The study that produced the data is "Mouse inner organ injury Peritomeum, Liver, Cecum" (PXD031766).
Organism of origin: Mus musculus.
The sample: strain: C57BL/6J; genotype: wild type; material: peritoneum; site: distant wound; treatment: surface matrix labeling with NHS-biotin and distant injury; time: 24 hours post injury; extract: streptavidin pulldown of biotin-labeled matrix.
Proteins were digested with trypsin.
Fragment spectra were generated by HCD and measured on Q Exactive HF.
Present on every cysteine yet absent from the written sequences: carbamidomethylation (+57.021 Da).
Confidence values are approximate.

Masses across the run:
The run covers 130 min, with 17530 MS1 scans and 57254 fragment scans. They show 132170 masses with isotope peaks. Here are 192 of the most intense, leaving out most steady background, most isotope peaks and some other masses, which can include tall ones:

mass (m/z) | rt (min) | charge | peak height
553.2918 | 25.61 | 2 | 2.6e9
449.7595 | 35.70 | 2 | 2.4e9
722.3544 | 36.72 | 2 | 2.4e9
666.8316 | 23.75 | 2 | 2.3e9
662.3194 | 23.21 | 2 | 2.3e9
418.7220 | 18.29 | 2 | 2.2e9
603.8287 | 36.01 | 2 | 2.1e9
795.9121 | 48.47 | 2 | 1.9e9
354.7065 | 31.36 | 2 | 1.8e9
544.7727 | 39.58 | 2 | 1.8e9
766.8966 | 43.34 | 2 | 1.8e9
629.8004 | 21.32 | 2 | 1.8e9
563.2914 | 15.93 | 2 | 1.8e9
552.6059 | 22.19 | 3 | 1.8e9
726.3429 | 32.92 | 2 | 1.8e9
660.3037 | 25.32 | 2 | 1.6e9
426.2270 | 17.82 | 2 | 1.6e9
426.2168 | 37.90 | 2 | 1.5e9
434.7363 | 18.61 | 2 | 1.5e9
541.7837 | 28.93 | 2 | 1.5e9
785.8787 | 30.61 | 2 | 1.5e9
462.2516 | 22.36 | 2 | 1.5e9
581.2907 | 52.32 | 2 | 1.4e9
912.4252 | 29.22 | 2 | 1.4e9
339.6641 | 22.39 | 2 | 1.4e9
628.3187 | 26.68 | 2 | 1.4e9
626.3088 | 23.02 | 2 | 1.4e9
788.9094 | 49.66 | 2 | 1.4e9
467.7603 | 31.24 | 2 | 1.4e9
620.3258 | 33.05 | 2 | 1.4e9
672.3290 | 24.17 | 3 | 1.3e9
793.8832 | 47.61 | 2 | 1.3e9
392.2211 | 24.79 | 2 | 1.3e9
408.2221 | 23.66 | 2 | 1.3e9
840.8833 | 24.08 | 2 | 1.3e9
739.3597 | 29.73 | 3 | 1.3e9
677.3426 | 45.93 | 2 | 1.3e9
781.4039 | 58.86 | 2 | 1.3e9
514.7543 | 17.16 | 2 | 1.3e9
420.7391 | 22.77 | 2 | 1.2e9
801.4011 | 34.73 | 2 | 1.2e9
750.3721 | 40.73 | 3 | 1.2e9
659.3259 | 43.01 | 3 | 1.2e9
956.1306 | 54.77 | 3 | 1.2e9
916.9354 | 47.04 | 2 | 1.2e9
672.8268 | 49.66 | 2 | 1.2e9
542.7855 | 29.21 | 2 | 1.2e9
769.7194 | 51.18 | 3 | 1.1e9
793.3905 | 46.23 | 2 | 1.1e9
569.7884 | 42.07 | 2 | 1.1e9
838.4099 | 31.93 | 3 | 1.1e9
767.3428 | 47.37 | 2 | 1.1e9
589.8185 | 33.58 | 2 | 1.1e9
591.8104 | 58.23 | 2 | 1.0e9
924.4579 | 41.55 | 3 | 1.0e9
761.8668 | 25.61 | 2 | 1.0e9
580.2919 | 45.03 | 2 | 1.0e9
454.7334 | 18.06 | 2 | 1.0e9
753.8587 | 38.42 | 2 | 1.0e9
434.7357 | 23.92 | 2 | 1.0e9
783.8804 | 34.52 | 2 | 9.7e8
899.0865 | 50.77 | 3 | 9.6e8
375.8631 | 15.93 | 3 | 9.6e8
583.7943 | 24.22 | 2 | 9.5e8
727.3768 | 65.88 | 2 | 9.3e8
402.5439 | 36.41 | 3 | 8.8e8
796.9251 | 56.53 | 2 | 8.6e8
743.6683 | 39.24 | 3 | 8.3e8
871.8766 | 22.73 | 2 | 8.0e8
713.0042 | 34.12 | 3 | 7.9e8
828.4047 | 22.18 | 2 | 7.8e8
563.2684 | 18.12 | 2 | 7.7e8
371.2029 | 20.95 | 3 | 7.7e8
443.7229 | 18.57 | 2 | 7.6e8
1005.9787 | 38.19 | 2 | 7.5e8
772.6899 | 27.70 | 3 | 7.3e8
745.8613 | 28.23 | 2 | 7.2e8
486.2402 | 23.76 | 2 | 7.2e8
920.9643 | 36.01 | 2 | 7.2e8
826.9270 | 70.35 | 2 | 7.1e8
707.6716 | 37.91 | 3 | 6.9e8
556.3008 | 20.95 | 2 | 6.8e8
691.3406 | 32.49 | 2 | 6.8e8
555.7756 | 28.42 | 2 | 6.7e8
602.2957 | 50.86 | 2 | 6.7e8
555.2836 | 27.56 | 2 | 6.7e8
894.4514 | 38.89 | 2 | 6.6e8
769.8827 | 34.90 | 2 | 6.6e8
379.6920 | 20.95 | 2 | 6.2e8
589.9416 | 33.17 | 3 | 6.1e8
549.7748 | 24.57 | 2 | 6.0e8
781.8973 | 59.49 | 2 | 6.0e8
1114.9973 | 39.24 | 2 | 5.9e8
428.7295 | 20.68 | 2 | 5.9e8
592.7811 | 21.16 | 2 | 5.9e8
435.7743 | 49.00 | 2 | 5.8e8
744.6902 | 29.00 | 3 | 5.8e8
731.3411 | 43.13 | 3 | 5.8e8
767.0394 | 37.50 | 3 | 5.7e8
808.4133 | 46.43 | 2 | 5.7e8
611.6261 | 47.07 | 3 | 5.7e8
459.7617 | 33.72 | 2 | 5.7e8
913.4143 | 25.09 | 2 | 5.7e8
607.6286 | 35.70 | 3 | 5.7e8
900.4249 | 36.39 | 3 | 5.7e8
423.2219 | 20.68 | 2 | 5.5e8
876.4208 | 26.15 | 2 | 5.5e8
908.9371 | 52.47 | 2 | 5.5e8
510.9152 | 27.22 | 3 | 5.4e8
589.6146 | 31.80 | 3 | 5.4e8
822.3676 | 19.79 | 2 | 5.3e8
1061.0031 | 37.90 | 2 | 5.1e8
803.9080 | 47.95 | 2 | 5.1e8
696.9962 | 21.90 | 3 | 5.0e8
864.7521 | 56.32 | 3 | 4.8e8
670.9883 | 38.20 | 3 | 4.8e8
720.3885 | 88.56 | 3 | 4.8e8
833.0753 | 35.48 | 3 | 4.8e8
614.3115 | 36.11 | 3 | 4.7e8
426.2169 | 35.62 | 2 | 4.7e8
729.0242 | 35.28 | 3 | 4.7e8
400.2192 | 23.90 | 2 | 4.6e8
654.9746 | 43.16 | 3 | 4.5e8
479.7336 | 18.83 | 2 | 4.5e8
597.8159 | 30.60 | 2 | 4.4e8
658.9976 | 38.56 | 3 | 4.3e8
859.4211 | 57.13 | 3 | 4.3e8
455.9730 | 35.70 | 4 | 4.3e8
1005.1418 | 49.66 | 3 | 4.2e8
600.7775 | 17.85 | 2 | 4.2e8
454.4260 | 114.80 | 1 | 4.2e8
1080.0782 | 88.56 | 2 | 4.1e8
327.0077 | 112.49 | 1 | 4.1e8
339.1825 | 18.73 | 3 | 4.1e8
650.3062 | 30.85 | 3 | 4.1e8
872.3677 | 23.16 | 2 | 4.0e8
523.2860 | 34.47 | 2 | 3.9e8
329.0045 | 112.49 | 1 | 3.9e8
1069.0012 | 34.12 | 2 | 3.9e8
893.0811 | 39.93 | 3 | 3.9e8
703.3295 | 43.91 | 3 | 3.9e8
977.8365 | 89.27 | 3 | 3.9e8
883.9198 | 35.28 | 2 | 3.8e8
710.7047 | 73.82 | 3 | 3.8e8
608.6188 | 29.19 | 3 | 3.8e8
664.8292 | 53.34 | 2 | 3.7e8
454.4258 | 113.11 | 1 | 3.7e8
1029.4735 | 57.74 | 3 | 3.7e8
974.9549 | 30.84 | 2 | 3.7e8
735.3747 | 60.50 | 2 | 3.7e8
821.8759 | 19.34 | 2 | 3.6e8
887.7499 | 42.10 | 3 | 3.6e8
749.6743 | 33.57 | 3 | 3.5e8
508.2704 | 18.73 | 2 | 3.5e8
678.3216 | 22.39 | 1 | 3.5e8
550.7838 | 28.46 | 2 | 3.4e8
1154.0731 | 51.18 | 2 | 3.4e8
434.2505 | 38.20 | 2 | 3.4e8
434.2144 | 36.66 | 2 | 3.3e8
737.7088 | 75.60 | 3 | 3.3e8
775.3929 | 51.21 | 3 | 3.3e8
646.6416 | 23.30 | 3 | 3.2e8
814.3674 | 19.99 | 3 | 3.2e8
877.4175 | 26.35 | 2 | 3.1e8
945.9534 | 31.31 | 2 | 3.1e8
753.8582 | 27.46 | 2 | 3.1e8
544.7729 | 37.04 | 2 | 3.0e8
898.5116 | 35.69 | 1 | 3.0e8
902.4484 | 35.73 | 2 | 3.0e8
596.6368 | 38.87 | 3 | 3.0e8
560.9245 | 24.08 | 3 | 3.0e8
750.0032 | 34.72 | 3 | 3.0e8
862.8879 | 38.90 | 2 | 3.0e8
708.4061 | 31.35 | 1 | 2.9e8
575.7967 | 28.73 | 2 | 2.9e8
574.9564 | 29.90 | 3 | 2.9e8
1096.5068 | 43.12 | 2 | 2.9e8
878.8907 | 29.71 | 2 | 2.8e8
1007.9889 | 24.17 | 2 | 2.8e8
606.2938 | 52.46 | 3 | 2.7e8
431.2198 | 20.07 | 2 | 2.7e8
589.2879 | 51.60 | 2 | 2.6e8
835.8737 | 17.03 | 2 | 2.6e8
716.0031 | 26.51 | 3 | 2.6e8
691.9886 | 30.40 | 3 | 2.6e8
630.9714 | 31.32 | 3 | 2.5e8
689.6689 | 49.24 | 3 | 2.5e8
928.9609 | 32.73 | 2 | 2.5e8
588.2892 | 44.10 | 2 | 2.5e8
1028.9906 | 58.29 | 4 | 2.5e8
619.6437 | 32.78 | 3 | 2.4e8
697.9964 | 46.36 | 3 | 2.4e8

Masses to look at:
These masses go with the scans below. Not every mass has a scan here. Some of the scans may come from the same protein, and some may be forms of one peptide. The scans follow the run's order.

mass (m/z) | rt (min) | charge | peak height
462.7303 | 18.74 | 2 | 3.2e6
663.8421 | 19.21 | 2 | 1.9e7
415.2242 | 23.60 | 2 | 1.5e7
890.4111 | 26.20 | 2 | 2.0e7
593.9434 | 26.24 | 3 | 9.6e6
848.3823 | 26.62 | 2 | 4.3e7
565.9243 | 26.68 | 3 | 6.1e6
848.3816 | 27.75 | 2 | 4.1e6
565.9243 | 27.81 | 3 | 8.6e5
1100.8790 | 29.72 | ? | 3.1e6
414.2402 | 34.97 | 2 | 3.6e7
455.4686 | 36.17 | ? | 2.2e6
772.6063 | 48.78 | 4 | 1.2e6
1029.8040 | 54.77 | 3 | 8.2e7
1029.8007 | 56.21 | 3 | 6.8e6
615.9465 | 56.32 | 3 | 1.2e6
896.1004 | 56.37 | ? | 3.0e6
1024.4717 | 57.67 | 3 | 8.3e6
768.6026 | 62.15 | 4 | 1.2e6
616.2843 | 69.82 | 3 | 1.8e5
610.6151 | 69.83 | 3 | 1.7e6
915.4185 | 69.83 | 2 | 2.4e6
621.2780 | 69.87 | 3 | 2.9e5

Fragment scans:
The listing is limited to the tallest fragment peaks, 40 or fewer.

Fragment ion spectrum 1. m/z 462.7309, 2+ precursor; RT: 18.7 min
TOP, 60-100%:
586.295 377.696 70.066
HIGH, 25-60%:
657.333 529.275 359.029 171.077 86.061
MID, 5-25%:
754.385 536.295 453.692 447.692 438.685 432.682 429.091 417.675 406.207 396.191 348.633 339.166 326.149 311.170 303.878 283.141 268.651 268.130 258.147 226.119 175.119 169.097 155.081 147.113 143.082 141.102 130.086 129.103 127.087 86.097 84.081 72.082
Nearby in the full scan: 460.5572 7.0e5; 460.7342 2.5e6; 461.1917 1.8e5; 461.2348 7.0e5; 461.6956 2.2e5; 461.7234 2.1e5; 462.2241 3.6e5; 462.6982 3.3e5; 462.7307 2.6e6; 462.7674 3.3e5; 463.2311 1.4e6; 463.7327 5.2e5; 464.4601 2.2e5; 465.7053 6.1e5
Interpretation: PGPSGPAGER (weak)
Source protein: Collagen alpha-1(II) chain (Col2a1, P28481), if the peptide is right
Matched peaks: 175.119 is y1 | 529.275 is y5 | 586.295 is y6 | 155.081 is b2 | 339.166 is b4 | 396.191 is b5 | 127.087 is a2 | 311.170 is a4 | 226.119 is GPA internal | 283.141 is GPAG internal | 70.066 is P immonium

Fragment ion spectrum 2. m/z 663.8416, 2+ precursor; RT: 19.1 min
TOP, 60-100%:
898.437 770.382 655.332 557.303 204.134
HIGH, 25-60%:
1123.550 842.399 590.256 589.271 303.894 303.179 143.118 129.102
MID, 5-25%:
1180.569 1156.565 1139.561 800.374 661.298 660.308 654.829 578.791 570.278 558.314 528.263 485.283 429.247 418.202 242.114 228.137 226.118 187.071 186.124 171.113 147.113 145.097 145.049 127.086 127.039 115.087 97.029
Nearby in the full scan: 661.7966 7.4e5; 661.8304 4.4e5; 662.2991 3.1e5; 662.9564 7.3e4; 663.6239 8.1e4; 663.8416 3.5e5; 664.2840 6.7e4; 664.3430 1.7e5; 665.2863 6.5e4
Interpretation: GLTGRP(+15.99)GDAGPQGK (moderate)
Source protein: Collagen alpha-1(II) chain (Col2a1, P28481), if the peptide is right
Matched peaks: 147.113 is y1 | 204.134 is y2 | 429.247 is y4 | 557.303 is y6 | 842.399 is y9 | 528.263 is y11^2+ | 1156.565 is y12 | 578.791 is y12^2+ | 171.113 is b2 | 485.283 is b5 | 770.382 is b8 | 898.437 is b10 | 1123.550 is b12 | 1180.569 is b13 | 129.102 is y1-H2O | 186.124 is y2-H2O | 570.278 is y12-NH3^2+ | 143.118 is a2 | 654.829 is p-H2O^2+ | 655.332 is p-NH3^2+ | 187.071 is DA internal | 226.118 is PQ internal

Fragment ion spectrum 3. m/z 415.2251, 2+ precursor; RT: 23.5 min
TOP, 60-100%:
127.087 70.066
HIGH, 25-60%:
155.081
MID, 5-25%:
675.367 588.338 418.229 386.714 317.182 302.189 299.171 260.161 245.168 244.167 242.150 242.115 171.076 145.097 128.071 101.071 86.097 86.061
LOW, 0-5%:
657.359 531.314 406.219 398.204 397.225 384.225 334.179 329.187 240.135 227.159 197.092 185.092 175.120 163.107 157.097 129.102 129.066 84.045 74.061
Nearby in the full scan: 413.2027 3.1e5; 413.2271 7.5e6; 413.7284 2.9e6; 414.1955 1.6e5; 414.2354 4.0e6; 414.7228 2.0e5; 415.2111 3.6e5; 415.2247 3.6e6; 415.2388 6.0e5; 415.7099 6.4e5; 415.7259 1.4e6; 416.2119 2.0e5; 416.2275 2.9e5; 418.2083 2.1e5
Interpretation: GPSGLTGP(+15.99)K (moderate)
Source protein: Collagen alpha-1(II) chain (Col2a1, P28481), if the peptide is right
Matched peaks: 260.161 is y2 | 317.182 is y3 | 418.229 is y4 | 531.314 is y5 | 588.338 is y6 | 675.367 is y7 | 386.714 is y8^2+ | 155.081 is b2 | 242.115 is b3 | 129.102 is y1-H2O | 242.150 is y2-H2O | 299.171 is y3-H2O | 657.359 is y7-H2O | 127.087 is a2 | 406.219 is p-H2O^2+ | 157.097 is PS-CO internal | 171.076 is GP(+15.99) internal | 185.092 is PS internal | 70.066 is P immonium | 74.061 is T immonium | 86.097 is L/I immonium

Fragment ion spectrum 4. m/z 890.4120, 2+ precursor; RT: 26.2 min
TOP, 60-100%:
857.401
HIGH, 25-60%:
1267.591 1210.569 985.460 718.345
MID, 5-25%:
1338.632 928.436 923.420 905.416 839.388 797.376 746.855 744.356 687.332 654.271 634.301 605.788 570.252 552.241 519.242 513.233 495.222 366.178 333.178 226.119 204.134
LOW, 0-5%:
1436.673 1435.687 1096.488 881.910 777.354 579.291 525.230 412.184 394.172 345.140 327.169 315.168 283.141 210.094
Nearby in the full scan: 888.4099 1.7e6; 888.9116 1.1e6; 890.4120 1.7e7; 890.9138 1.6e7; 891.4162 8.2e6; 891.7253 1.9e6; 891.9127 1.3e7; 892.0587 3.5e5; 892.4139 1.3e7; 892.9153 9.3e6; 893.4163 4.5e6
Interpretation: GETGPAGPQGAP(+15.99)GPAGEEGK (strong)
Source protein: Collagen alpha-1(II) chain (Col2a1, P28481)
Matched peaks: 204.134 is y2 | 333.178 is y3 | 519.242 is y5 | 687.332 is y7 | 744.356 is y8 | 857.401 is y9 | 928.436 is y10 | 985.460 is y11 | 1210.569 is y13 | 605.788 is y13^2+ | 1267.591 is y14 | 634.301 is y14^2+ | 1338.632 is y15 | 1435.687 is y16 | 718.345 is y16^2+ | 746.855 is y17^2+ | 797.376 is y18^2+ | 345.140 is b4 | 513.233 is b6 | 570.252 is b7 | 923.420 is b11 | 315.168 is y3-H2O | 839.388 is y9-H2O | 1096.488 is y12-NH3 | 495.222 is b6-H2O | 552.241 is b7-H2O | 777.354 is b9-H2O | 905.416 is b11-H2O | 226.119 is PQ internal | 283.141 is GPQ internal | 327.169 is TGPA internal | 525.230 is P(+15.99)GPAGE internal

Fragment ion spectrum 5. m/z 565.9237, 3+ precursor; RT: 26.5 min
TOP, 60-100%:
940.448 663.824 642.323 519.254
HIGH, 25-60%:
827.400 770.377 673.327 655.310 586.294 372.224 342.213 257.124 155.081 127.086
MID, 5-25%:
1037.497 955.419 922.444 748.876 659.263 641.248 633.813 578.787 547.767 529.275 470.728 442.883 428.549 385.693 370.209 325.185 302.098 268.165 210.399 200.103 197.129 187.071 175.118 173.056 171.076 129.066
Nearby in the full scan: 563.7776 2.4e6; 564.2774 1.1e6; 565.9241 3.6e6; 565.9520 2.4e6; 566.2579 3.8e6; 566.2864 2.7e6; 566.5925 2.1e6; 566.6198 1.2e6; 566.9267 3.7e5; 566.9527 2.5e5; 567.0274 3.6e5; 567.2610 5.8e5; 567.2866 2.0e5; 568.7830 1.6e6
Interpretation: DGETGAAGPP(+15.99)GPSGPAGER (strong)
Source protein: Collagen alpha-1(II) chain (Col2a1, P28481)
Matched peaks: 175.118 is y1 | 529.275 is y5 | 586.294 is y6 | 673.327 is y7 | 770.377 is y8 | 385.693 is y8^2+ | 827.400 is y9 | 940.448 is y10 | 470.728 is y10^2+ | 1037.497 is y11 | 519.254 is y11^2+ | 547.767 is y12^2+ | 173.056 is b2 | 302.098 is b3 | 659.263 is b8 | 655.310 is y7-H2O | 922.444 is y10-H2O | 641.248 is b8-H2O | 127.086 is GP-CO internal | 129.066 is GA internal | 155.081 is GP internal | 171.076 is P(+15.99)G internal | 187.071 is GE internal | 200.103 is GAA internal | 257.124 is GAAG internal

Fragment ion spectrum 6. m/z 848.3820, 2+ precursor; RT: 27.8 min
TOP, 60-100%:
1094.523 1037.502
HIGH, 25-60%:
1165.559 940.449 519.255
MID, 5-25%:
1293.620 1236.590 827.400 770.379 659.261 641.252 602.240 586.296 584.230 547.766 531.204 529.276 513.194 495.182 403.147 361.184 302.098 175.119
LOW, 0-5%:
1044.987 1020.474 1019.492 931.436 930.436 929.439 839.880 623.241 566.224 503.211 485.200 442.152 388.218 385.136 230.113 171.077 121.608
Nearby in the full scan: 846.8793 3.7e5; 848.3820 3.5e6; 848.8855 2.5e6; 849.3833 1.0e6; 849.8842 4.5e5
The same neutral mass as scan 5, in a different charge state. Shared peaks include scan 5's y5, y6, y8, y9, y10, y11, y11^2+ and y12^2+.
Interpretation: DGETGAAGPP(+15.99)GPSGPAGER (strong)
Source protein: Collagen alpha-1(II) chain (Col2a1, P28481)
Matched peaks: 175.119 is y1 | 361.184 is y3 | 529.276 is y5 | 586.296 is y6 | 770.379 is y8 | 827.400 is y9 | 940.449 is y10 | 1037.502 is y11 | 519.255 is y11^2+ | 1094.523 is y12 | 547.766 is y12^2+ | 1165.559 is y13 | 1236.590 is y14 | 1293.620 is y15 | 302.098 is b3 | 403.147 is b4 | 531.204 is b6 | 602.240 is b7 | 659.261 is b8 | 1019.492 is y11-H2O | 1020.474 is y11-NH3 | 385.136 is b4-H2O | 442.152 is b5-H2O | 513.194 is b6-H2O | 584.230 is b7-H2O | 641.252 is b8-H2O | 503.211 is a6 | 839.880 is p-NH3^2+ | 171.077 is P(+15.99)G internal | 230.113 is TGA internal

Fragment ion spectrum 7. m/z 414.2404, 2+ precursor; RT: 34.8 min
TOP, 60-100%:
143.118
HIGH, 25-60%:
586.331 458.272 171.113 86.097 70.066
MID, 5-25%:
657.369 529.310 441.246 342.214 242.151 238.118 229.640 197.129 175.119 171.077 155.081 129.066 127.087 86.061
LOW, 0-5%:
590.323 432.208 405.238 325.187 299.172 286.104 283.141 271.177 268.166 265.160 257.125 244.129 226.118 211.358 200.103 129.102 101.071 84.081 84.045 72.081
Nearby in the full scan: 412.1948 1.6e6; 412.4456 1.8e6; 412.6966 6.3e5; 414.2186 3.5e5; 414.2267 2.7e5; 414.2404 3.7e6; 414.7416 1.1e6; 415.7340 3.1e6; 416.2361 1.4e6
Interpretation: GLAGAP(+15.99)GLR (moderate)
Source protein: Collagen alpha-1(II) chain (Col2a1, P28481), if the peptide is right
Matched peaks: 175.119 is y1 | 458.272 is y4 | 229.640 is y4^2+ | 529.310 is y5 | 265.160 is y5^2+ | 586.331 is y6 | 657.369 is y7 | 171.113 is b2 | 242.151 is b3 | 299.172 is b4 | 271.177 is y2-NH3 | 441.246 is y4-NH3 | 143.118 is a2 | 405.238 is p-H2O^2+ | 101.071 is AG-CO internal | 129.066 is AG internal | 171.077 is P(+15.99)G internal | 200.103 is AGA internal | 70.066 is P immonium | 86.097 is L/I immonium

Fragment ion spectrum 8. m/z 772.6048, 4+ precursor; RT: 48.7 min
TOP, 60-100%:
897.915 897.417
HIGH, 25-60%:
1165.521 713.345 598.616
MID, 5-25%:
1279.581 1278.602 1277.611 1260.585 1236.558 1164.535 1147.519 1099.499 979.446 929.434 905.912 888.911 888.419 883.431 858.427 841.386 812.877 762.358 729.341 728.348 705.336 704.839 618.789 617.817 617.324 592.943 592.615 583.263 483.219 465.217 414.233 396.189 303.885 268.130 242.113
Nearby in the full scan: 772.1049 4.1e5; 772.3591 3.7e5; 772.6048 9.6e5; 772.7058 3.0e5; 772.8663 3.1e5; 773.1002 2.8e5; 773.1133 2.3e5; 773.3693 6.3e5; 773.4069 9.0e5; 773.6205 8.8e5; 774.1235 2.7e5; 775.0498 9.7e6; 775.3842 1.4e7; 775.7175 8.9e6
Interpretation: unassigned

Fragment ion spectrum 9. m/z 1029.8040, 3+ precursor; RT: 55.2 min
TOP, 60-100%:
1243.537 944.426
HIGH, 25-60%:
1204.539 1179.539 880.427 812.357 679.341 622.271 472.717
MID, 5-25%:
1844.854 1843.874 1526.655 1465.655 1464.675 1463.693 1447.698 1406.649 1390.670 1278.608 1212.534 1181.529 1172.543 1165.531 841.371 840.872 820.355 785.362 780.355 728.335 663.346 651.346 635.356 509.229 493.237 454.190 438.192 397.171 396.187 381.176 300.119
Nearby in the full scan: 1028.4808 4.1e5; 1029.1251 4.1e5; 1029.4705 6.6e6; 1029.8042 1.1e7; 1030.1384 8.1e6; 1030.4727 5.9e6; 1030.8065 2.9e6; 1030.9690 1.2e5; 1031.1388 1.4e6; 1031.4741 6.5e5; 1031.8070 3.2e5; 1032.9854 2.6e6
Interpretation: unidentified

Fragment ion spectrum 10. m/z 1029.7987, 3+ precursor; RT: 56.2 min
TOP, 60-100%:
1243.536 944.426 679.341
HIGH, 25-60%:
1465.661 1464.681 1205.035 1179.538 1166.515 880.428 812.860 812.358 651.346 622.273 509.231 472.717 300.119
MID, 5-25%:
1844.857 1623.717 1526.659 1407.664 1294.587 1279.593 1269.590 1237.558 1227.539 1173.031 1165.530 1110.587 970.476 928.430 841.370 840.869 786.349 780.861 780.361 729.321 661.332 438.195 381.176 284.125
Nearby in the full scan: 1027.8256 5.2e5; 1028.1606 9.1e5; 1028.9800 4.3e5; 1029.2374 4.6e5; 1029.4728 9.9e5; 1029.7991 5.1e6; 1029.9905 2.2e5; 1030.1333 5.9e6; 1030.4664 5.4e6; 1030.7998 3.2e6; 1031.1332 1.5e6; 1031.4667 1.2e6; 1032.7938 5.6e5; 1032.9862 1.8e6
Interpretation: no reliable match

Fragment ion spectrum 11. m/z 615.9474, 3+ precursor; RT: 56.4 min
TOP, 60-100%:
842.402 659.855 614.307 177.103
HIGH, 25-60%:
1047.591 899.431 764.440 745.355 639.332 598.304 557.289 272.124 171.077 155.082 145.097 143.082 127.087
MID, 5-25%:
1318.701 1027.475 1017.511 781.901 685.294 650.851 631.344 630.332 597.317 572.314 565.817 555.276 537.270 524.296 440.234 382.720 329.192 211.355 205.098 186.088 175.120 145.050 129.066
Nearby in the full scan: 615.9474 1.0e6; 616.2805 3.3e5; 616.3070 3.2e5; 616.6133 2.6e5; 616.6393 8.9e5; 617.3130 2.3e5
Interpretation: AGGAQMGVM(+15.99)QGPMGPMGPR (weak); or AGGAQM(+15.99)GVMQGPMGPMGPR (weak)
Source protein: Collagen alpha-1(II) chain (Col2a1, P28481)
Matched peaks (first sequence): 175.120 is y1 | 329.192 is y3 | 557.289 is y5 | 614.307 is y6 | 745.355 is y7 | 842.402 is y8 | 899.431 is y9 | 1027.475 is y10 | 129.066 is b2 | 186.088 is b3

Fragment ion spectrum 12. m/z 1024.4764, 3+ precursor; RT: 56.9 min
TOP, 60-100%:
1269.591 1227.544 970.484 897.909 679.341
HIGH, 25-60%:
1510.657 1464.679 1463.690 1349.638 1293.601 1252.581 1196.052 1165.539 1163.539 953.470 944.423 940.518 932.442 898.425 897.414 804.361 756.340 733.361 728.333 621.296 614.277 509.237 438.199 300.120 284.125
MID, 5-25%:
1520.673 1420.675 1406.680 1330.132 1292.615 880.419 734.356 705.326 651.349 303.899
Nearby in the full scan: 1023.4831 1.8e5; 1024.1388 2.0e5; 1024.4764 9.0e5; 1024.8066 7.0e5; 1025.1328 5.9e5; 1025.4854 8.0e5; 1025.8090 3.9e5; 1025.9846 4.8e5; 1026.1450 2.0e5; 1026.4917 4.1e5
Interpretation: GPP(+15.99)GPAGAP(+15.99)GPQGFQGNPGEP(+15.99)GEP(+15.99)GVSGPMGPR (very weak); or GPP(+15.99)GPAGAPGPQGFQGNP(+15.99)GEP(+15.99)GEP(+15.99)GVSGPMGPR (very weak)
Source protein: Collagen alpha-1(II) chain (Col2a1, P28481), if the peptide is right
Matched peaks (first sequence): 970.484 is y10 | 1269.591 is y13 | 728.333 is y15^2+ | 621.296 is b8 | 734.356 is b9 | 953.470 is y10-NH3 | 1252.581 is y13-NH3

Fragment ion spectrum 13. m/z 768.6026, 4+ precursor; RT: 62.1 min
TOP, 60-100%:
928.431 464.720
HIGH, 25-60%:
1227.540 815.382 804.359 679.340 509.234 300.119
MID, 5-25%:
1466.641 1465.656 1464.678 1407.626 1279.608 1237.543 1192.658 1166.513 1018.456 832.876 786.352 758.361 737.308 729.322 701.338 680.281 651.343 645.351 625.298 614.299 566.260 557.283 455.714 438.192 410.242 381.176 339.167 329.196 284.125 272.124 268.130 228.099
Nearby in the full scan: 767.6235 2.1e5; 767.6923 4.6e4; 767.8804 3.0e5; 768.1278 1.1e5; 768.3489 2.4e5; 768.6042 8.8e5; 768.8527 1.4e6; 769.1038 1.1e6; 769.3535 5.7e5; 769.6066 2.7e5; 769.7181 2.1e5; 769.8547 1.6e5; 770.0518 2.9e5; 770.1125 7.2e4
Interpretation: no reliable match

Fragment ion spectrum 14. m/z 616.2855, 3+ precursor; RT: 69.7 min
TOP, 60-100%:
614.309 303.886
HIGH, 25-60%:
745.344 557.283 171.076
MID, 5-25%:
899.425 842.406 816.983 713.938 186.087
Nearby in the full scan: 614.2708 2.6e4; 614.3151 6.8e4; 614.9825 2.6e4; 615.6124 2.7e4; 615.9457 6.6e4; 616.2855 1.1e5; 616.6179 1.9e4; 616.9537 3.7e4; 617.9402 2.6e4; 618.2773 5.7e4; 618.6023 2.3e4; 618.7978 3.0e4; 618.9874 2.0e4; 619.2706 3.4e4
Interpretation: AGGAQMGVM(+15.99)QGPMGPMGPR as its M+1 isotope (weak); or AGGAQM(+15.99)GVMQGPMGPMGPR as its M+1 isotope (weak)
Source protein: Collagen alpha-1(II) chain (Col2a1, P28481)
Matched peaks (first sequence): 557.283 is y5 | 614.309 is y6 | 745.344 is y7 | 842.406 is y8 | 899.425 is y9 | 186.087 is b3

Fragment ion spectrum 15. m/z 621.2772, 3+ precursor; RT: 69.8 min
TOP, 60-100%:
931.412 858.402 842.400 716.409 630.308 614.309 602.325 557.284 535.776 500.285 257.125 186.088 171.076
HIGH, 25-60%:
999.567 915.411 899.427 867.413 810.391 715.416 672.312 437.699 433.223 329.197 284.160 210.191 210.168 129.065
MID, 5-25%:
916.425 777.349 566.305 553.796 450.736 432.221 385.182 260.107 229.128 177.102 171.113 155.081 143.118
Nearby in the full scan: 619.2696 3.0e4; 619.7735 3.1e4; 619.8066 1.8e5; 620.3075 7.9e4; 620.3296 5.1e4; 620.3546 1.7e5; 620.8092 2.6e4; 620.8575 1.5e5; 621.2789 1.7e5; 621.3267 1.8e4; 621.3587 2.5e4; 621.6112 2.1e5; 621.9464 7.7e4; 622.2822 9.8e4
Interpretation: AGGAQMGVM(+15.99)QGPM(+15.99)GPMGPR (moderate); or AGGAQM(+15.99)GVM(+15.99)QGPMGPMGPR (very weak); or AGGAQMGVMQGPM(+15.99)GPM(+15.99)GPR (very weak)
Source protein: Collagen alpha-1(II) chain (Col2a1, P28481)
Matched peaks (first sequence): 329.197 is y3 | 557.284 is y5 | 614.309 is y6 | 858.402 is y8 | 915.411 is y9 | 129.065 is b2 | 186.088 is b3 | 257.125 is b4 | 385.182 is b5 | 672.312 is b8 | 229.128 is a4 | 931.412 is p^2+

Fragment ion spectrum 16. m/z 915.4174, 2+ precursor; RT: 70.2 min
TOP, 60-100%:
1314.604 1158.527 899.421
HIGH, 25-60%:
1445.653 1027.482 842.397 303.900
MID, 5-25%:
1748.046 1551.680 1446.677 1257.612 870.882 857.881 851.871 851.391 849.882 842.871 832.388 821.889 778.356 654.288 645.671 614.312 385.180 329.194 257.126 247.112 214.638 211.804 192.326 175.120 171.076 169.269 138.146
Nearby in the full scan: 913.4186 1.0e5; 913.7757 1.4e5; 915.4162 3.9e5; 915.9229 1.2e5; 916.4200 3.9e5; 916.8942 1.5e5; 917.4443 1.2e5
Interpretation: AGGAQMGVMQGPMGPMGPR (very strong)
Source protein: Collagen alpha-1(II) chain (Col2a1, P28481)
Matched peaks: 175.120 is y1 | 329.194 is y3 | 614.312 is y6 | 842.397 is y8 | 899.421 is y9 | 1027.482 is y10 | 1158.527 is y11 | 1257.612 is y12 | 1314.604 is y13 | 1445.653 is y14 | 851.391 is y17^2+ | 257.126 is b4 | 385.180 is b5 | 842.871 is y17-NH3^2+

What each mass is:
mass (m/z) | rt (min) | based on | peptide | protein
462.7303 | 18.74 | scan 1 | PGPSGPAGER (uncertain) | Col2a1, if the peptide is right
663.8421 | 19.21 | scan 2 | GLTGRP(+15.99)GDAGPQGK (uncertain) | Col2a1, if the peptide is right
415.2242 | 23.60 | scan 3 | GPSGLTGP(+15.99)K (uncertain) | Col2a1, if the peptide is right
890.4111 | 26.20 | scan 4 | GETGPAGPQGAP(+15.99)GPAGEEGK | Col2a1
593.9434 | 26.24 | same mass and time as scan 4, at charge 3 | GETGPAGPQGAP(+15.99)GPAGEEGK | Col2a1
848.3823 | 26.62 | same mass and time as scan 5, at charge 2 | DGETGAAGPP(+15.99)GPSGPAGER | Col2a1
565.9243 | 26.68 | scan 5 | DGETGAAGPP(+15.99)GPSGPAGER | Col2a1
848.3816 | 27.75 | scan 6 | DGETGAAGPP(+15.99)GPSGPAGER | Col2a1
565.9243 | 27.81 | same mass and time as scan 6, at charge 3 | DGETGAAGPP(+15.99)GPSGPAGER | Col2a1
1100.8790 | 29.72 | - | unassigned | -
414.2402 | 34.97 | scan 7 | GLAGAP(+15.99)GLR (uncertain) | Col2a1, if the peptide is right
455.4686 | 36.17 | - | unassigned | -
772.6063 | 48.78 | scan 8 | unassigned | -
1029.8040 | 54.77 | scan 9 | unassigned | -
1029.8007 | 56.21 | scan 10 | unassigned | -
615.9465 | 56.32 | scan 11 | AGGAQMGVM(+15.99)QGPMGPMGPR (site uncertain) | Col2a1
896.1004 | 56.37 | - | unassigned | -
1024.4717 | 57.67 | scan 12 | GPP(+15.99)GPAGAP(+15.99)GPQGFQGNPGEP(+15.99)GEP(+15.99)GVSGPMGPR (only a guess) | Col2a1, if the peptide is right
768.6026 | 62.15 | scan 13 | unassigned | -
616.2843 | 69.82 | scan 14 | AGGAQMGVM(+15.99)QGPMGPMGPR as its M+1 isotope (site uncertain) | Col2a1
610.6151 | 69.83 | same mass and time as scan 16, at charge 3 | AGGAQMGVMQGPMGPMGPR | Col2a1
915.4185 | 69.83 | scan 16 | AGGAQMGVMQGPMGPMGPR | Col2a1
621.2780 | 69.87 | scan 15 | AGGAQMGVM(+15.99)QGPM(+15.99)GPMGPR (site uncertain) | Col2a1

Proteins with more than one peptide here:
- Scans 4, 5, 6, 11, 14, 15 and 16: 3 peptides of Collagen alpha-1(II) chain (Col2a1, P28481). These scans cover residues 191-209, 471-490 and 635-653 of its 1487 residues. Scans 1, 2, 3, 7 and 12 may belong here too.